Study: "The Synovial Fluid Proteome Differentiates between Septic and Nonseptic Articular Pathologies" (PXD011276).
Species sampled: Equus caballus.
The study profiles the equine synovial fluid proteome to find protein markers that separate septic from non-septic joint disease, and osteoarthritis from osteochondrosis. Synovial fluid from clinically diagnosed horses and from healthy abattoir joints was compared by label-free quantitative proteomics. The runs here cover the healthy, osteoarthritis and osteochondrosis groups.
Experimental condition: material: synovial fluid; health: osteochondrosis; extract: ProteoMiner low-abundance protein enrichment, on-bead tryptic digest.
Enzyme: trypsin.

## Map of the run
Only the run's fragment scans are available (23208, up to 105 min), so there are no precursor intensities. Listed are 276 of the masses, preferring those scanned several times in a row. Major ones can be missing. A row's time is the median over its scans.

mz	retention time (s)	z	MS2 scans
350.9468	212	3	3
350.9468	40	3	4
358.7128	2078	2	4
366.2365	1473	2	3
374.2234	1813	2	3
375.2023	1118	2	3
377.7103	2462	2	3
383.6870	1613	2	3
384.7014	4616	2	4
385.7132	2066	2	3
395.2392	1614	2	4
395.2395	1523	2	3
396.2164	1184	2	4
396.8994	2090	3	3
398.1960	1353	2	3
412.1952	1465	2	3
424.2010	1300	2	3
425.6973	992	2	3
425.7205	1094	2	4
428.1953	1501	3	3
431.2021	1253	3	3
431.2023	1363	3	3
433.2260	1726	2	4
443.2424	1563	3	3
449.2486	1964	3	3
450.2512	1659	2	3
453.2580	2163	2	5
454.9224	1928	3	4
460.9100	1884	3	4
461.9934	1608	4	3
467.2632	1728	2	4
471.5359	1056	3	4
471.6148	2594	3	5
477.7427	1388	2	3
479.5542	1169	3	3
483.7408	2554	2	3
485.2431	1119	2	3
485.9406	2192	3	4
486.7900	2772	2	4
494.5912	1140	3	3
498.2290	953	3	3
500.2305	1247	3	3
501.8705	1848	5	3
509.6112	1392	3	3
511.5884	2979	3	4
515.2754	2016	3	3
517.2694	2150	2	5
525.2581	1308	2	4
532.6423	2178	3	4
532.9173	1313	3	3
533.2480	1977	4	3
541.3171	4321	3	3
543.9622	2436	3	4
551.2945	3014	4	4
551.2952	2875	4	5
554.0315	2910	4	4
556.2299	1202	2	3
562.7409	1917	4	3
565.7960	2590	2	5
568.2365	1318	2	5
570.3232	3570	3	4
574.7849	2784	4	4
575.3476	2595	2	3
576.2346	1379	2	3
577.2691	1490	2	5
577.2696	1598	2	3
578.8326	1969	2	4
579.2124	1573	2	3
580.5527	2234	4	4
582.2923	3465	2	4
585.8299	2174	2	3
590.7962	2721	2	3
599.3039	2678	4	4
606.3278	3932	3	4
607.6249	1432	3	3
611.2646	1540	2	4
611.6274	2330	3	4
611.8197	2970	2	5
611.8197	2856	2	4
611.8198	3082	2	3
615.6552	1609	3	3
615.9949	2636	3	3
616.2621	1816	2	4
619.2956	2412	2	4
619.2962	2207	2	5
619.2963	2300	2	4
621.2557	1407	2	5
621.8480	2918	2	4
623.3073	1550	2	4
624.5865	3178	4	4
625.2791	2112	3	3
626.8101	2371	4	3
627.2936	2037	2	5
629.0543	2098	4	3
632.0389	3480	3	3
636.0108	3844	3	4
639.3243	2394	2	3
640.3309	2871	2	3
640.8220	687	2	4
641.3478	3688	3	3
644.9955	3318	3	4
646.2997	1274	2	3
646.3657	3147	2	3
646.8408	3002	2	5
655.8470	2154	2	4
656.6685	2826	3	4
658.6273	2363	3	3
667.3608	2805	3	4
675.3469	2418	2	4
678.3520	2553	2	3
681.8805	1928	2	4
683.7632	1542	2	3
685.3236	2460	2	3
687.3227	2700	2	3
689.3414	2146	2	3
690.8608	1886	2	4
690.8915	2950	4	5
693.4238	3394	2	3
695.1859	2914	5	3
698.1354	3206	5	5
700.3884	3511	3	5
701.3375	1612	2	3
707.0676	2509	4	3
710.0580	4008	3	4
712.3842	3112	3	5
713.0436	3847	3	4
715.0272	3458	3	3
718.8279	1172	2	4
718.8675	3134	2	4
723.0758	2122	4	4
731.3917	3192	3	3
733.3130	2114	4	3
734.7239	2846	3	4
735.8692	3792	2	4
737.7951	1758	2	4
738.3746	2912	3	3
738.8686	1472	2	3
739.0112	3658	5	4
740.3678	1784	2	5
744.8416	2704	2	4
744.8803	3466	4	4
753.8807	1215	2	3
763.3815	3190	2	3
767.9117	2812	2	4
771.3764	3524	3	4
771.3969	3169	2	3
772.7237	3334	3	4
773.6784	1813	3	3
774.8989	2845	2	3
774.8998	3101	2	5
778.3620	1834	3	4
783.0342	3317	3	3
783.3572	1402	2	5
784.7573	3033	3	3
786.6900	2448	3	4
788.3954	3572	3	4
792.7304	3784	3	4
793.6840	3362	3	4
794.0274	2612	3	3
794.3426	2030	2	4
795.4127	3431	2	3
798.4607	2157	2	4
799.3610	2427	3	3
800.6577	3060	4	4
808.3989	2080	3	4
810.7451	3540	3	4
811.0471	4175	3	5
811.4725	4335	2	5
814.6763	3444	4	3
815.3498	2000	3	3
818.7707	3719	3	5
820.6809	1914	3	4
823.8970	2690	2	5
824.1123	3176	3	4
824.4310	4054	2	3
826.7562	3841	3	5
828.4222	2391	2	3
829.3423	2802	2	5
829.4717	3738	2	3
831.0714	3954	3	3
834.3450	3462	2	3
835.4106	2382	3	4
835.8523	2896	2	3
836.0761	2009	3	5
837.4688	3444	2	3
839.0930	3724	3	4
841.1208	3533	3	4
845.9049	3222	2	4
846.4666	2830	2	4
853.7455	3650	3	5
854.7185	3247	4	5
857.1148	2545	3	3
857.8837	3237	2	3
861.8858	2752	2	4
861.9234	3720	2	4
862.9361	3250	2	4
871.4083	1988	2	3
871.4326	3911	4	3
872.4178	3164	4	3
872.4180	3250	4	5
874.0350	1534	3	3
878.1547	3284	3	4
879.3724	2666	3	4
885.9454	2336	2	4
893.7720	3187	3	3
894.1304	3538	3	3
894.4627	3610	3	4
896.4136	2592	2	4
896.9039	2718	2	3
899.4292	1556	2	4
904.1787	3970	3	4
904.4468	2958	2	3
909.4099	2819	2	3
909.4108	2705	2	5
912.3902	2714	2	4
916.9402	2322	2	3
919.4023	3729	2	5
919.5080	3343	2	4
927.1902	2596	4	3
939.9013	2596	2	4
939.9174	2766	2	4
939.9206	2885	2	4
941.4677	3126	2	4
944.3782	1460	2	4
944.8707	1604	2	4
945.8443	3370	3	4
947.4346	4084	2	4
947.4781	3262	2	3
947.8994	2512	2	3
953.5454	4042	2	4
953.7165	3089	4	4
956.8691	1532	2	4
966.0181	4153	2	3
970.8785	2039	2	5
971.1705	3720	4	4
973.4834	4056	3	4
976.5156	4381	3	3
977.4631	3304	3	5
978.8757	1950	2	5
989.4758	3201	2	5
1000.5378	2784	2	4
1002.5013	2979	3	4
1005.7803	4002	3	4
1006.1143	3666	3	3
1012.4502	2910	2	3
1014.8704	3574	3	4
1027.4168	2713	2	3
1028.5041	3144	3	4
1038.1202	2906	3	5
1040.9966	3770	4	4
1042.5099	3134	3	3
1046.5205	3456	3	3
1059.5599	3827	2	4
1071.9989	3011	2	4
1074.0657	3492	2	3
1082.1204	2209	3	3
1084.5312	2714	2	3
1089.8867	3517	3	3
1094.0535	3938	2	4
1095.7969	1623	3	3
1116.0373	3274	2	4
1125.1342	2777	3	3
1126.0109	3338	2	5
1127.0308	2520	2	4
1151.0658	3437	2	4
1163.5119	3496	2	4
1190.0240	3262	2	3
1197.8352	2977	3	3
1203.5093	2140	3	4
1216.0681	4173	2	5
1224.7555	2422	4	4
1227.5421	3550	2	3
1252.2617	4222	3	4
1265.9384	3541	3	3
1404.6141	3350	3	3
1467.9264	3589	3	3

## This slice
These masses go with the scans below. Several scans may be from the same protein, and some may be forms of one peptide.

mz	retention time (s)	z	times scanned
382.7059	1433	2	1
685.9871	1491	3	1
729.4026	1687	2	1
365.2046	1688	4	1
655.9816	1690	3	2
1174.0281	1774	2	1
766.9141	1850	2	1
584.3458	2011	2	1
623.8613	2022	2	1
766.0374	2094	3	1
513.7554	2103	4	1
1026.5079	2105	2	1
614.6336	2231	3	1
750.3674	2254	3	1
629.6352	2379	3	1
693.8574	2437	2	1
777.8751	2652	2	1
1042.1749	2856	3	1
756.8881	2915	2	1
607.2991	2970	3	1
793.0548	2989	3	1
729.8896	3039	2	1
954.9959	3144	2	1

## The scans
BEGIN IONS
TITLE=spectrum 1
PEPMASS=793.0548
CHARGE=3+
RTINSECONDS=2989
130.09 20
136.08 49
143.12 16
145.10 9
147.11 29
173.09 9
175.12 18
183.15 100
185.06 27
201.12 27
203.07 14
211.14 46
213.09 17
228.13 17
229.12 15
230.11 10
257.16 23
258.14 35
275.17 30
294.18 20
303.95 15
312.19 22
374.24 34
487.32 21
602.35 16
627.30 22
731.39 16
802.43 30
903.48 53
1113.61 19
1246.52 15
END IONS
Peak annotations:
183.15	int(PL-CO)
903.48	y8+
211.14	int(PL)
258.14	y2-NH3+
374.24	y3+
275.17	y2+
802.43	y7+
147.11	y1+
201.12	int(LD-CO)
257.16	y2-H2O+
627.30	int(PLTAED)
312.19	int(TPL)
487.32	y4+
294.18	int(TPL-H2O)
130.09	y1-NH3+
1113.61	y10+
228.13	int(VQ)
213.09	int(DP)
602.35	y5+
731.39	y6+
1246.52	b12-H2O+
229.12	int(LD)
203.07	a2+
145.10	int(TA-CO)
173.09	int(TA)
Match: DDPDGLHQLDGTPLTAEDIVQK (confidence 0.90)
From: Secretogranin-3 (SCG3, A0A9L0RZR1)

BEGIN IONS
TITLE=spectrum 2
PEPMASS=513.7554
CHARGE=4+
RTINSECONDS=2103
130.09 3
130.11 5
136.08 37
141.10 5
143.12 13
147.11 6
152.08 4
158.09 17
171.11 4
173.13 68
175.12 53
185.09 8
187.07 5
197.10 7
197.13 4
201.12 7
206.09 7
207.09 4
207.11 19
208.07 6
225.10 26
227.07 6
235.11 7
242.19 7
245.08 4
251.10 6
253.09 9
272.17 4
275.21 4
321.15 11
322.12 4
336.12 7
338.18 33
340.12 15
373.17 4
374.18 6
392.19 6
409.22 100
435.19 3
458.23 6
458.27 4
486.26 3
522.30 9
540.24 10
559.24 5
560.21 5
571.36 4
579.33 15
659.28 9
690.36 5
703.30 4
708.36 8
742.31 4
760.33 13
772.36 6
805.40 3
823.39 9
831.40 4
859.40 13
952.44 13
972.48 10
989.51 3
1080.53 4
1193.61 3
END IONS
Peak annotations:
409.22	y3+
173.13	a2+
175.12	y1+
136.08	immonium Y
338.18	y2+
225.10	int(SH)
207.11	int(AY-CO)
158.09	y1-NH3+
579.33	y5+
340.12	int(SHD)
859.40	b8+
143.12	int(GI-CO)
760.33	b7+
952.44	y8+
321.15	y2-NH3+
540.24	b5+
972.48	b9+
823.39	y7+
253.09	int(HD)
522.30	y4+
235.11	int(AY)
197.10	int(SH-CO)
201.12	b2+
242.19	int(LK)
336.12	int(DYG)
392.19	y3-NH3+
227.07	int(ED-H2O)
690.36	y6-H2O+
187.07	int(EG)
373.17	int(KED)
207.09	int(SH-H2O)
322.12	int(SHD-H2O)
1080.53	y9+
831.40	a8+
703.30	b6+
245.08	int(ED)
742.31	b7-H2O+
171.11	int(GI)
486.26	int(LKED)
1193.61	y10+
435.19	int(DYGV)
Match: SLSHDYGVLKEDEGIAYR (confidence 0.99)
From: Peroxiredoxin-2 (PRDX2, F7BFT1)

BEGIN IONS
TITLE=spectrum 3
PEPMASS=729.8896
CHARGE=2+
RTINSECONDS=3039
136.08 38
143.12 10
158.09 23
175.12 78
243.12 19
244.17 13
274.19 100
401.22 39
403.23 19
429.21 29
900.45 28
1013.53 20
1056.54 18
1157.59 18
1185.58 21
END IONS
Peak annotations:
274.19	y2+
175.12	y1+
401.22	a4+
429.21	b4+
900.45	y8-NH3+
158.09	y1-NH3+
1185.58	b11+
1013.53	y9-NH3+
403.23	y3+
1056.54	b10+
1157.59	a11+
Match: [Gln->pyro-Glu]-QGFILSGVRDEVR (confidence 0.90)
From: Sushi, von Willebrand factor type A, EGF and pentraxin domain-containing protein 1 (SVEP1, F6YUK8)

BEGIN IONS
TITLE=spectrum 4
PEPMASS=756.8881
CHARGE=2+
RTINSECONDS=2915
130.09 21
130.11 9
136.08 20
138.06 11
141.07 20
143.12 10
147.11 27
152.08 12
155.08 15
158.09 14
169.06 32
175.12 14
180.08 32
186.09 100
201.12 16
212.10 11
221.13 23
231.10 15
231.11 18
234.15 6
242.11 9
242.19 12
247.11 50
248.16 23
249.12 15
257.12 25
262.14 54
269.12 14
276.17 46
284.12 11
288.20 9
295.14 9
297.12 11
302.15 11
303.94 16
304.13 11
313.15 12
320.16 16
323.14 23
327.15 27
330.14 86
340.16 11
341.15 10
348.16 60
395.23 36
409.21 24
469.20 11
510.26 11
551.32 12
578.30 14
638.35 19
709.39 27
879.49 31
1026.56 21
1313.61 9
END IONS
Peak annotations:
186.09	b2+
395.23	y3+
169.06	b2-NH3+
879.49	y9+
147.11	y1+
709.39	y7+
257.12	b3+
248.16	y2+
1026.56	y10+
130.09	y1-NH3+
638.35	y6+
158.09	a2+
551.32	y5+
469.20	b5-H2O+
340.16	b4-H2O+
341.15	b4-NH3+
Match: ANATEFGLASGVFTK (confidence 0.99)
From: 10-formyltetrahydrofolate dehydrogenase (ALDH1L1, H9H007)

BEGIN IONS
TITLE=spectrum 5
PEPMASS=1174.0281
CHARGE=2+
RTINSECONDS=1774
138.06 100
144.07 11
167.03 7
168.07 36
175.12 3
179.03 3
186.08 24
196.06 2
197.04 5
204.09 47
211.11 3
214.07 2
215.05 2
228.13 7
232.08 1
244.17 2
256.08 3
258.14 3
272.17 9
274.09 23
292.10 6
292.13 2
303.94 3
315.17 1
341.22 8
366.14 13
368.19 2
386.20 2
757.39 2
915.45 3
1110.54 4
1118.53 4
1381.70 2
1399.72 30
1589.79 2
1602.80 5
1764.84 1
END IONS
Peak annotations:
138.06	HexNAc fragment
204.09	HexNAc
168.07	HexNAc-2H2O
1399.72	Y0+
186.08	HexNAc-H2O
274.09	NeuAc-H2O
366.14	HexHexNAc
144.07	HexNAc fragment
272.17	y2+
228.13	b2+
292.10	NeuAc
1602.80	Y1+
1110.54	b12-H2O+
915.45	y9+
258.14	int(SAV)
211.11	b2-NH3+
175.12	y1+
368.19	b4-H2O+
757.39	y7+
386.20	b4+
315.17	b3+
Match: VQSAVGTGPTTEPR with O-linked sugar of composition HexNAc1Hex1NeuAc2 (+947.323 Da) (unlocalised) (confidence 0.90)
From: Apolipoprotein E (APOE, F6VBP9)

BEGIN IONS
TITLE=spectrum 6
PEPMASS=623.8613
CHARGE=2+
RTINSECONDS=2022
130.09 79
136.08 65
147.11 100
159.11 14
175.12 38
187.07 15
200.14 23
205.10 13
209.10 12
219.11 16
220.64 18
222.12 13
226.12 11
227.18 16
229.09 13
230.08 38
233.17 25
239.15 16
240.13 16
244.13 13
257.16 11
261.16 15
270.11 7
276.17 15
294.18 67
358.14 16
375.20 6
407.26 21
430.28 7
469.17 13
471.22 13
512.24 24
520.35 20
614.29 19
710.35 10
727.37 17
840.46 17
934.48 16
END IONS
Peak annotations:
147.11	y1+
130.09	y1-NH3+
294.18	y2+
233.17	int(LF-CO)
407.26	y3+
520.35	y4+
614.29	b5+
727.37	b6+
840.46	b7+
227.18	int(IL)
239.15	b2-H2O+
358.14	int(NNE)
240.13	b2-NH3+
261.16	int(LF)
276.17	y2-H2O+
471.22	int(NNEI)
229.09	int(NN)
257.16	b2+
710.35	b6-NH3+
Match: KQNNEILLFK (confidence 0.99)
From: Pentraxin family member (CRP, F6PZG1)

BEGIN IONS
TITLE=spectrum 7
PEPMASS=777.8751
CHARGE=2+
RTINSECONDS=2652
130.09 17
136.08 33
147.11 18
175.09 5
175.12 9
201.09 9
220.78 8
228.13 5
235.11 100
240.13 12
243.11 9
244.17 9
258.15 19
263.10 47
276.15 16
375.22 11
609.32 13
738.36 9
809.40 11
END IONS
Peak annotations:
235.11	a2+
263.10	b2+
136.08	immonium Y
258.15	y2-H2O+
147.11	y1+
130.09	y1-NH3+
276.15	y2+
609.32	y5+
375.22	y3+
809.40	y7+
201.09	int(AE)
243.11	int(NQ)
738.36	y6+
228.13	int(IN)
Match: DFINQQAEAYVEK (confidence 0.99)
From: Secretogranin-3 (SCG3, A0A9L0RZR1)

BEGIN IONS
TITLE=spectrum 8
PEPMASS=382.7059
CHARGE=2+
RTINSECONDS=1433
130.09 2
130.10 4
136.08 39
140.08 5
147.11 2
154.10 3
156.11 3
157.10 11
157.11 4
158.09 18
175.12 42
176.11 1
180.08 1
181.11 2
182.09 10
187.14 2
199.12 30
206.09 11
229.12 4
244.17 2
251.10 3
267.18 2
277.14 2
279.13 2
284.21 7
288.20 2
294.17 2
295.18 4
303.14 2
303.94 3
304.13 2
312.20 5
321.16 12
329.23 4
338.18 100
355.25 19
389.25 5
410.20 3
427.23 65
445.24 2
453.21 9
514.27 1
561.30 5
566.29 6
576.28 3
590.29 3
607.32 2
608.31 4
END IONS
Peak annotations: no ion series assigned
Match: unidentified

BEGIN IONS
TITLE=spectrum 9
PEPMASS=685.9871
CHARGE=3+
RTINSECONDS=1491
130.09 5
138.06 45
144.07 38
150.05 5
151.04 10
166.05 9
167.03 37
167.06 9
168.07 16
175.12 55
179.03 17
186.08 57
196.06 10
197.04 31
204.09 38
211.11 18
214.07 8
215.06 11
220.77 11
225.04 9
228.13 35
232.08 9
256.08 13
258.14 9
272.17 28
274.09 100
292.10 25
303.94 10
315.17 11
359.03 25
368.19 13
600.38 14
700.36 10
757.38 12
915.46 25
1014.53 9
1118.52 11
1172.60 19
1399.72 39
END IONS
Peak annotations:
274.09	NeuAc-H2O
186.08	HexNAc-H2O
175.12	y1+
138.06	HexNAc fragment
1399.72	Y0+
204.09	HexNAc
144.07	HexNAc fragment
228.13	b2+
272.17	y2+
292.10	NeuAc
915.46	y9+
1172.60	y12+
211.11	b2-NH3+
168.07	HexNAc-2H2O
368.19	b4-H2O+
757.38	y7+
315.17	b3+
700.36	b8+
258.14	int(SAV)
1014.53	y10+
Match: VQSAVGTGPTTEPR + O-linked sugar of composition HexNAc1Hex1NeuAc1 (+656.228 Da) (site open) (confidence 0.90)
From: Apolipoprotein E (APOE, F6VBP9)

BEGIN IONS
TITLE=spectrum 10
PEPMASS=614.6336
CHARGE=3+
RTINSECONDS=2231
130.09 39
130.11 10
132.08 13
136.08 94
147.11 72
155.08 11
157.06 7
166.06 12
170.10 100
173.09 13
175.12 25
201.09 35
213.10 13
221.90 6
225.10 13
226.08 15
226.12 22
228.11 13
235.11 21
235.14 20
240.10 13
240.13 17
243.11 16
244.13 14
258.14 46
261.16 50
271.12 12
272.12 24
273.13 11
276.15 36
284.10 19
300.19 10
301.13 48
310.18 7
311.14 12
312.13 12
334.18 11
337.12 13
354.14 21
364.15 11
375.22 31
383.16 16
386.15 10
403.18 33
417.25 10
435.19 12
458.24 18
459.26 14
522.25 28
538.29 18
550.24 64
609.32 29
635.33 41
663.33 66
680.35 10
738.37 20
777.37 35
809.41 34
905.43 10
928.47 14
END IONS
Relative to scan 7, the neutral mass is about 287.14 Da heavier. The peaks in common include scan 7's y1+, y2+, y3+, y5+, y6+ and y7+. Moved by the same mass: that scan's b2+ to 550.24 (b4+ here).
Peak annotations:
136.08	immonium Y
147.11	y1+
663.33	b5+
550.24	b4+
258.14	y2-H2O+
635.33	a5+
130.09	y1-NH3+
276.15	y2+
777.37	b6+
201.09	int(AE)
809.41	y7+
403.18	b3+
375.22	y3+
609.32	y5+
522.25	a4+
272.12	int(AEA)
235.11	int(AY)
738.37	y6+
538.29	y4+
243.11	int(NQ)
173.09	int(AE-CO)
271.12	b2-NH3+
435.19	int(AEAY)
364.15	int(EAY)
334.18	int(AYV)
386.15	b3-NH3+
905.43	b7+
Match: MRDFINQQAEAYVEK (confidence 0.99)
From: Secretogranin-3 (SCG3, A0A9L0RZR1)

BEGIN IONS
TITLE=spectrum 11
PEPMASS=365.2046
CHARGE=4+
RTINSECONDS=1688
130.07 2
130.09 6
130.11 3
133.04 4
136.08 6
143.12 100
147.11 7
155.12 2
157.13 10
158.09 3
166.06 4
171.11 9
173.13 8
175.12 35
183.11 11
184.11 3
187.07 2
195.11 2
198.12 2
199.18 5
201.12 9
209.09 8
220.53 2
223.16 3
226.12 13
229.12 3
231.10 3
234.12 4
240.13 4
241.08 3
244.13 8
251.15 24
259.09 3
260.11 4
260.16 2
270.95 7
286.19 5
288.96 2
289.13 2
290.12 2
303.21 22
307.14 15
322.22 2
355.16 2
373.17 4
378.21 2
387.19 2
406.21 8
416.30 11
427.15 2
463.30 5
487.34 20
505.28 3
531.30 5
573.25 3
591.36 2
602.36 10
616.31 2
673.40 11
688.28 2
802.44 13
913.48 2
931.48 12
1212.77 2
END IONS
Peak annotations:
143.12	a2+
175.12	y1+
303.21	y2+
487.34	y4+
802.44	y7+
931.48	y8+
416.30	y3+
673.40	y6+
602.36	y5+
171.11	b2+
201.12	int(LD-CO)
244.13	int(DK)
286.19	y2-NH3+
373.17	int(DKE)
241.08	int(EE-H2O)
231.10	int(EE-CO)
229.12	int(LD)
158.09	y1-NH3+
259.09	int(EE)
913.48	y8-H2O+
387.19	int(KEE)
355.16	int(DKE-H2O)
187.07	int(AD)
Match: GILDKEEADAIKR (confidence 0.99)
From: Secretogranin-3 (SCG3, A0A9L0RZR1)

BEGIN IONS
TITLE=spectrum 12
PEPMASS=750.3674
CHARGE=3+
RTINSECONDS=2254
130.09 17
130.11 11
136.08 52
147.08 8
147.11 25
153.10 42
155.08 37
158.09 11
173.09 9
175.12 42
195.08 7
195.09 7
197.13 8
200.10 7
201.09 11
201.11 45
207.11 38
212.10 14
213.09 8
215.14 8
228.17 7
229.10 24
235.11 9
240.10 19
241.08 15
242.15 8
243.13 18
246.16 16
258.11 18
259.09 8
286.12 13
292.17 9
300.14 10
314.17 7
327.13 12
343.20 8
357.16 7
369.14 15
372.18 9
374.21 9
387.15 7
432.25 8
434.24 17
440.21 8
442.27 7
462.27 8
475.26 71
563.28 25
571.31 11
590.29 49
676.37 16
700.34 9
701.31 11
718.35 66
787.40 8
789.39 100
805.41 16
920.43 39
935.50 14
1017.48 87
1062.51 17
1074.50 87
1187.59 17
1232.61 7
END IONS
Peak annotations:
789.39	y7+
1074.50	y10+
1017.48	y9+
475.26	y4+
718.35	y6+
136.08	immonium Y
590.29	y5+
201.11	int(PM-CO)
175.12	y1+
920.43	y8+
207.11	a2+
155.08	int(GP)
563.28	b5+
229.10	int(PM)
240.10	int(EQ-H2O)
243.13	int(EL)
258.11	int(EQ)
1062.51	b9+
1187.59	y11+
434.24	b4+
676.37	b6+
246.16	y2+
805.41	b7+
241.08	int(EE-H2O)
369.14	int(EEQ-H2O)
286.12	int(GPM)
201.09	int(AE)
701.31	y6-NH3+
158.09	y1-NH3+
300.14	int(PMA)
700.34	y6-H2O+
173.09	int(AE-CO)
374.21	y3+
235.11	b2+
372.18	int(ELE)
292.17	int(YK)
215.14	int(EL-CO)
259.09	int(EE)
242.15	int(QL)
787.40	b7-H2O+
314.17	int(AEL)
442.27	int(KAEL)
1232.61	b11+
357.16	int(GPMA)
387.15	int(EEQ)
200.10	int(AQ)
Match: AYKAELEEQLGPMAQDTQAR (confidence 0.99)
From: Apolipoprotein E (APOE, F6VBP9)

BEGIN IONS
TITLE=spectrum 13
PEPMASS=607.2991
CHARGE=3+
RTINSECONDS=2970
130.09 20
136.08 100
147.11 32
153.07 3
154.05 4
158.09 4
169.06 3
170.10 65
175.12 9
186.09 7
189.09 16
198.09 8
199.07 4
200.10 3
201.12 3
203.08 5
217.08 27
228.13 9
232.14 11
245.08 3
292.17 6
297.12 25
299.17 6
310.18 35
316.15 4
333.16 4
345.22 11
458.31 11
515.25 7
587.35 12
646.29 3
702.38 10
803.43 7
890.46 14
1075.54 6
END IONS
Peak annotations:
217.08	b2+
189.09	a2+
890.46	y8+
587.35	y5+
345.22	y3+
232.14	y2+
458.31	y4+
702.38	y6+
175.12	y1+
803.43	y7+
515.25	b5+
1075.54	y10+
299.17	int(VQA)
199.07	b2-H2O+
158.09	y1-NH3+
316.15	b3+
646.29	b6+
Match: SEVQAMVGQSTDELLGR (confidence 0.99)
From: Apolipoprotein E (APOE, F6VBP9)

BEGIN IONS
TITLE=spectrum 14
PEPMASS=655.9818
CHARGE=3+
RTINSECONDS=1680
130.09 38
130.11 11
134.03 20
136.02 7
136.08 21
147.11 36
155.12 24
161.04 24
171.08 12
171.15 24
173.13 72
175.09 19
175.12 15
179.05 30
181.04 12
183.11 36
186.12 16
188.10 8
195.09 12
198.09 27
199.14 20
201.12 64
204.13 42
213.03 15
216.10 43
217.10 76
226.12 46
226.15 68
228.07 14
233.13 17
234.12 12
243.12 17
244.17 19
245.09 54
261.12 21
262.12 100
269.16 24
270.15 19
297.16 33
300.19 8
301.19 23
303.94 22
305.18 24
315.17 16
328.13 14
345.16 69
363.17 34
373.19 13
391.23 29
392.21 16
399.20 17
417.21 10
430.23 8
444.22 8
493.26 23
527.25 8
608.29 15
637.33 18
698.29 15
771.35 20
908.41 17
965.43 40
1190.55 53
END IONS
Peak annotations:
262.12	b2+
345.16	b3-H2O+
245.09	b2-NH3+
1190.55	y11+
204.13	y2+
965.43	y9+
130.09	y1-NH3+
147.11	y1+
363.17	b3+
297.16	int(NTV-H2O)
305.18	y3+
493.26	y5+
136.08	immonium Y
771.35	y7+
908.41	y8+
186.12	y2-H2O+
392.21	y4+
315.17	int(NTV)
698.29	int(PQGHYD)
608.29	y6+
234.12	a2+
444.22	b4-H2O+
300.19	int(TVV)
Match: FNTVVTNPQGHYDTSTGK (confidence 0.99)
From: Adiponectin B (ADIB, A0A3B0ITF5)

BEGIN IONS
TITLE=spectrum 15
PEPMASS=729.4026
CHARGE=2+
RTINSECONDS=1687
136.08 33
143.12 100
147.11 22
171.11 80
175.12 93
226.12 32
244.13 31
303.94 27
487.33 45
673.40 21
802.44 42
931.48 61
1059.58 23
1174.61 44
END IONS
The same neutral mass as scan 11, at another charge and at about the same time. Recurring here: that scan's b2+, y1+, y4+, y6+, y7+ and y8+.
Peak annotations:
143.12	a2+
175.12	y1+
171.11	b2+
931.48	y8+
487.33	y4+
1174.61	y10+
802.44	y7+
244.13	int(DK)
1059.58	y9+
673.40	y6+
Match: GILDKEEADAIKR (confidence 0.99)
From: Secretogranin-3 (SCG3, A0A9L0RZR1)

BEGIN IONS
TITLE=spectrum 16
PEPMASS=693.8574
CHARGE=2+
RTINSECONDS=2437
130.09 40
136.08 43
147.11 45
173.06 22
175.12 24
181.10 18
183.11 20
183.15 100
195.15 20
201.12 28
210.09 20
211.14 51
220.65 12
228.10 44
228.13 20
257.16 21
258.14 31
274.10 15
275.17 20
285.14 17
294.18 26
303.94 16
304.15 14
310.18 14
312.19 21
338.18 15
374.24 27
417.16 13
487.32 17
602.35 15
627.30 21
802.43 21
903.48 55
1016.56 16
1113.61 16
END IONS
Against scan 1, this peptide measures about 990.44 Da lighter. The peaks in common include that scan's y1+, y2+, y3+, y4+, y5+, y7+, y8+ and y10+.
Peak annotations:
903.48	y8+
147.11	y1+
130.09	y1-NH3+
258.14	y2-NH3+
374.24	y3+
294.18	int(TPL-H2O)
173.06	b2+
312.19	int(TPL)
802.43	y7+
257.16	y2-H2O+
627.30	int(PLTAED)
275.17	y2+
487.32	y4+
1016.56	y9+
1113.61	y10+
602.35	y5+
274.10	b3+
417.16	int(TAED)
Match: DGTPLTAEDIVQK (confidence 0.99)
From: Secretogranin-3 (SCG3, A0A9L0RZR1)

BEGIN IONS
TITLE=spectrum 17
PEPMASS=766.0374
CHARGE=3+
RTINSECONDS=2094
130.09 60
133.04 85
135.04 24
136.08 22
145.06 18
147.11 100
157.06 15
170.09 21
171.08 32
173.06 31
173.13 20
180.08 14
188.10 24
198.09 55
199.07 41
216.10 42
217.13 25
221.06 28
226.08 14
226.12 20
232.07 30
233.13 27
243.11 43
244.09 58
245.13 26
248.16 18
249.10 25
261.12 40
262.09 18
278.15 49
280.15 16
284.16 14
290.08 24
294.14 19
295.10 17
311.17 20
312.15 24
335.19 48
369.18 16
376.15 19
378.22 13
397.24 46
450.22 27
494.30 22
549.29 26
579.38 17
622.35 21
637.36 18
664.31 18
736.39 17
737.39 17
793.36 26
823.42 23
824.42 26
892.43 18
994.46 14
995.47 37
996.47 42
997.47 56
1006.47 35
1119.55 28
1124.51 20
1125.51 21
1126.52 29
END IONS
Peak annotations:
147.11	y1+
130.09	y1-NH3+
198.09	b2-H2O+
335.19	y3+
216.10	b2+
199.07	b2-NH3+
1006.47	y9+
1119.55	y10+
450.22	y4+
793.36	y7+
549.29	y5+
312.15	b3-NH3+
188.10	a2+
136.08	immonium Y
311.17	b3-H2O+
376.15	int(PYD)
892.43	y8+
664.31	y6+
248.16	y2+
369.18	b4-NH3+
Match: QSIGSSPYDNKLNVEDVDSTK (confidence 0.99)
From: Secretogranin-3 (SCG3, A0A9L0RZR1)

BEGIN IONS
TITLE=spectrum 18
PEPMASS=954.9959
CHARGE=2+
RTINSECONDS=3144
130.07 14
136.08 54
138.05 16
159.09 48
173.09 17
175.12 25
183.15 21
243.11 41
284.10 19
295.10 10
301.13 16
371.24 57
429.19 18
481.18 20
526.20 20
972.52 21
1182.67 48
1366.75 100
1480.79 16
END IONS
Peak annotations:
1366.75	y12+
371.24	y3+
1182.67	y10+
159.09	immonium W
243.11	b3+
175.12	y1+
972.52	y8+
526.20	b5-NH3+
429.19	b4+
1480.79	y13+
301.13	int(WN)
Match: GGQWNPSPLSIQC[Carbamidomethyl]IPVR (confidence 0.90)
From: Sushi, von Willebrand factor type A, EGF and pentraxin domain-containing protein 1 (SVEP1, F6YUK8)

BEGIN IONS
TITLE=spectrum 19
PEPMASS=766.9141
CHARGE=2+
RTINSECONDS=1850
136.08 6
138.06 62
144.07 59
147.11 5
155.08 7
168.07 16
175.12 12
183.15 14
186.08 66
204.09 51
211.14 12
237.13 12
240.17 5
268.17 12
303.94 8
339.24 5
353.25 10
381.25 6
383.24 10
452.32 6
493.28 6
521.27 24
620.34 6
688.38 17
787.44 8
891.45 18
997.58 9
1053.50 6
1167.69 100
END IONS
Peak annotations:
1167.69	Y0+
186.08	HexNAc-H2O
138.06	HexNAc fragment
144.07	HexNAc fragment
204.09	HexNAc
688.38	y7+
168.07	HexNAc-2H2O
183.15	int(PL-CO)
211.14	int(PL)
175.12	y1+
268.17	b3+
353.25	a4+
997.58	y10+
787.44	y8+
155.08	int(GP)
381.25	b4+
240.17	a3+
Match: LGPLVAQAAT[Glycan:O-HexNAc1Hex1]AR (confidence 0.90)
From: Apolipoprotein E (APOE, F6VBP9)

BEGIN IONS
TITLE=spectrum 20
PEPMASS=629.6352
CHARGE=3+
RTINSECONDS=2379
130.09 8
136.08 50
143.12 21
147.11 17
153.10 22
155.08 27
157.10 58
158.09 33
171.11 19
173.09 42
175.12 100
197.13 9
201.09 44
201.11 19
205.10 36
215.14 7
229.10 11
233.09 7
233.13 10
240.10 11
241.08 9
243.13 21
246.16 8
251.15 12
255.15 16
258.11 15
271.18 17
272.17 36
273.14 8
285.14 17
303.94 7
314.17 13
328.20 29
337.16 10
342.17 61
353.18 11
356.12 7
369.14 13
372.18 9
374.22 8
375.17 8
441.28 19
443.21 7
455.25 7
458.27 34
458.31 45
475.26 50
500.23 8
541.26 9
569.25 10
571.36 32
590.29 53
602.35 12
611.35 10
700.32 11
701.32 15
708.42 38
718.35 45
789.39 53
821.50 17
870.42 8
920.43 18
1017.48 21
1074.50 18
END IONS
Relative to scan 12, the neutral mass is about 362.20 Da lighter. Shared peaks include scan 12's y3+, y4+, y5+, y6+, y7+, y8+, y9+ and y10+. Shifted by that mass: that scan's b5+ to 201.09 (b2+ here), b6+ to 314.17 (b3+ here), b7+ to 443.21 (b4+ here), b9+ to 700.32 (b6+ here), b11+ to 870.42 (b8+ here).
Peak annotations:
175.12	y1+
789.39	y7+
590.29	y5+
475.26	y4+
718.35	y6+
201.09	b2+
173.09	a2+
158.09	y1-NH3+
1017.48	y9+
1074.50	y10+
920.43	y8+
701.32	y6-NH3+
314.17	b3+
700.32	b6+
372.18	int(ELE)
374.22	y3+
246.16	y2+
870.42	b8+
500.23	y9-H2O++
443.21	b4+
Match: AELEEQLGPMAQDTQAR (confidence 0.99)
From: Apolipoprotein E (APOE, F6VBP9)
Looks chimeric with: TMQAHPYNTLGGSGNYLHLSVPR/4 at m/z 629.06, with b2+ 233.09, y2+ 272.17, y4+ 458.27, b5+ 569.25, y5+ 571.36, y6+ 708.42, y7+ 821.50

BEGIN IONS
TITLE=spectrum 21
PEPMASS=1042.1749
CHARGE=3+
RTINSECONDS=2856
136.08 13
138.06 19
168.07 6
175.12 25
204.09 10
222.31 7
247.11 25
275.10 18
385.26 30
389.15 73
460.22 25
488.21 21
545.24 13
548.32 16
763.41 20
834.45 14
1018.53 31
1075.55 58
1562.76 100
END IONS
Peak annotations: no ion series assigned
Match: unknown

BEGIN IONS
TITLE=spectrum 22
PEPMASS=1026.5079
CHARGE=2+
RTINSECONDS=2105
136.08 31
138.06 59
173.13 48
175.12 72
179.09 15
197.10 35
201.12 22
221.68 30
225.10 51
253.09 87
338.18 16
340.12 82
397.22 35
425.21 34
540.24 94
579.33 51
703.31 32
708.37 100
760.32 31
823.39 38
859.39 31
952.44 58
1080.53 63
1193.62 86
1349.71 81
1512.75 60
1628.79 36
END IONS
Same neutral mass as scan 2, at another charge and at about the same time. Shared peaks include that scan's b8+, y1+, y2+, y5+, y7+, y8+, y9+ and y10+.
Peak annotations:
708.37	y6+
540.24	b5+
253.09	int(HD)
1193.62	y10+
340.12	int(SHD)
1349.71	y12+
175.12	y1+
1080.53	y9+
952.44	y8+
579.33	y5+
225.10	int(SH)
173.13	a2+
823.39	y7+
397.22	a4+
197.10	int(SH-CO)
425.21	b4+
703.31	b6+
859.39	b8+
136.08	immonium Y
760.32	b7+
201.12	b2+
338.18	y2+
Match: SLSHDYGVLKEDEGIAYR (confidence 0.99)
From: Peroxiredoxin-2 (PRDX2, F7BFT1)

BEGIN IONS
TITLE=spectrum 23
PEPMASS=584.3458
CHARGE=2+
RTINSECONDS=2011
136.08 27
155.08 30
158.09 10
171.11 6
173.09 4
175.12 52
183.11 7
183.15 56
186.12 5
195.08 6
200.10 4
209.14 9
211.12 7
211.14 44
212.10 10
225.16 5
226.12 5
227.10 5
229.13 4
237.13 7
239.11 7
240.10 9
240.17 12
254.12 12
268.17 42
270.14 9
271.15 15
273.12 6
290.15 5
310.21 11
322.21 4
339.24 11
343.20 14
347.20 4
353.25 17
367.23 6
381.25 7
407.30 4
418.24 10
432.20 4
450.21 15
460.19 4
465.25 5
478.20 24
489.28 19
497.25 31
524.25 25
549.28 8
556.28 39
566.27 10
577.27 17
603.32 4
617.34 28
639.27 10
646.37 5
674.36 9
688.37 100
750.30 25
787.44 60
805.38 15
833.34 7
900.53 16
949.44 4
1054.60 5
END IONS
Peak annotations:
688.37	y7+
787.44	y8+
175.12	y1+
268.17	b3+
617.34	y6+
489.28	y5+
353.25	a4+
900.53	y9+
240.17	a3+
310.21	int(PLV)
158.09	y1-NH3+
418.24	y4+
381.25	b4+
367.23	int(GPLV)
171.11	b2+
1054.60	y11+
347.20	y3+
229.13	y2-NH3+
Match: LGPLVAQAATAR (confidence 0.99)
From: Apolipoprotein E (APOE, F6VBP9)

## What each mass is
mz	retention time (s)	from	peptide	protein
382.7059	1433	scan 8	not assigned	-
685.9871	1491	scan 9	VQSAVGTGPTTEPR + O-linked sugar of composition HexNAc1Hex1NeuAc1 (+656.228 Da) (site open)	APOE
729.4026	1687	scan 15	GILDKEEADAIKR	SCG3
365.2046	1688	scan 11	GILDKEEADAIKR	SCG3
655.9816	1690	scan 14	FNTVVTNPQGHYDTSTGK	ADIB
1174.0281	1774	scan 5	VQSAVGTGPTTEPR and O-linked sugar of composition HexNAc1Hex1NeuAc2 (+947.323 Da), position not fixed by the fragments	APOE
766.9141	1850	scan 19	LGPLVAQAAT[Glycan:O-HexNAc1Hex1]AR	APOE
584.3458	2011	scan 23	LGPLVAQAATAR	APOE
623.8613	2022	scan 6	KQNNEILLFK	CRP
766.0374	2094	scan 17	QSIGSSPYDNKLNVEDVDSTK	SCG3
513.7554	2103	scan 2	SLSHDYGVLKEDEGIAYR	PRDX2
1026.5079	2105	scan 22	SLSHDYGVLKEDEGIAYR	PRDX2
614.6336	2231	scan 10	MRDFINQQAEAYVEK	SCG3
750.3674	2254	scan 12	AYKAELEEQLGPMAQDTQAR	APOE
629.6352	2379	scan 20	AELEEQLGPMAQDTQAR	APOE
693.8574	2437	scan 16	DGTPLTAEDIVQK	SCG3
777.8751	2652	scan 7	DFINQQAEAYVEK	SCG3
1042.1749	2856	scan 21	not assigned	-
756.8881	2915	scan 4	ANATEFGLASGVFTK	ALDH1L1
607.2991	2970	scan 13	SEVQAMVGQSTDELLGR	APOE
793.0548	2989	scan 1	DDPDGLHQLDGTPLTAEDIVQK	SCG3
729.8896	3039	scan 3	[Gln->pyro-Glu]-QGFILSGVRDEVR	SVEP1
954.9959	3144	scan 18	GGQWNPSPLSIQC[Carbamidomethyl]IPVR	SVEP1

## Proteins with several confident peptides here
- Scans 1, 7, 10, 11, 15, 16 and 17: 6 peptides of Secretogranin-3 (SCG3, A0A9L0RZR1). These scans cover residues 130-150, 171-192 and 474-501 of its 506 residues.
- Scans 3 and 18: 2 peptides of Sushi, von Willebrand factor type A, EGF and pentraxin domain-containing protein 1 (SVEP1, F6YUK8). These scans cover residues 531-543 and 2128-2144 of its 3570 residues.
- Scans 5, 9, 12, 13, 19, 20 and 23: 5 peptides of Apolipoprotein E (APOE, F6VBP9). These scans cover residues 88-107, 135-151, 196-207 and 287-300 of its 303 residues.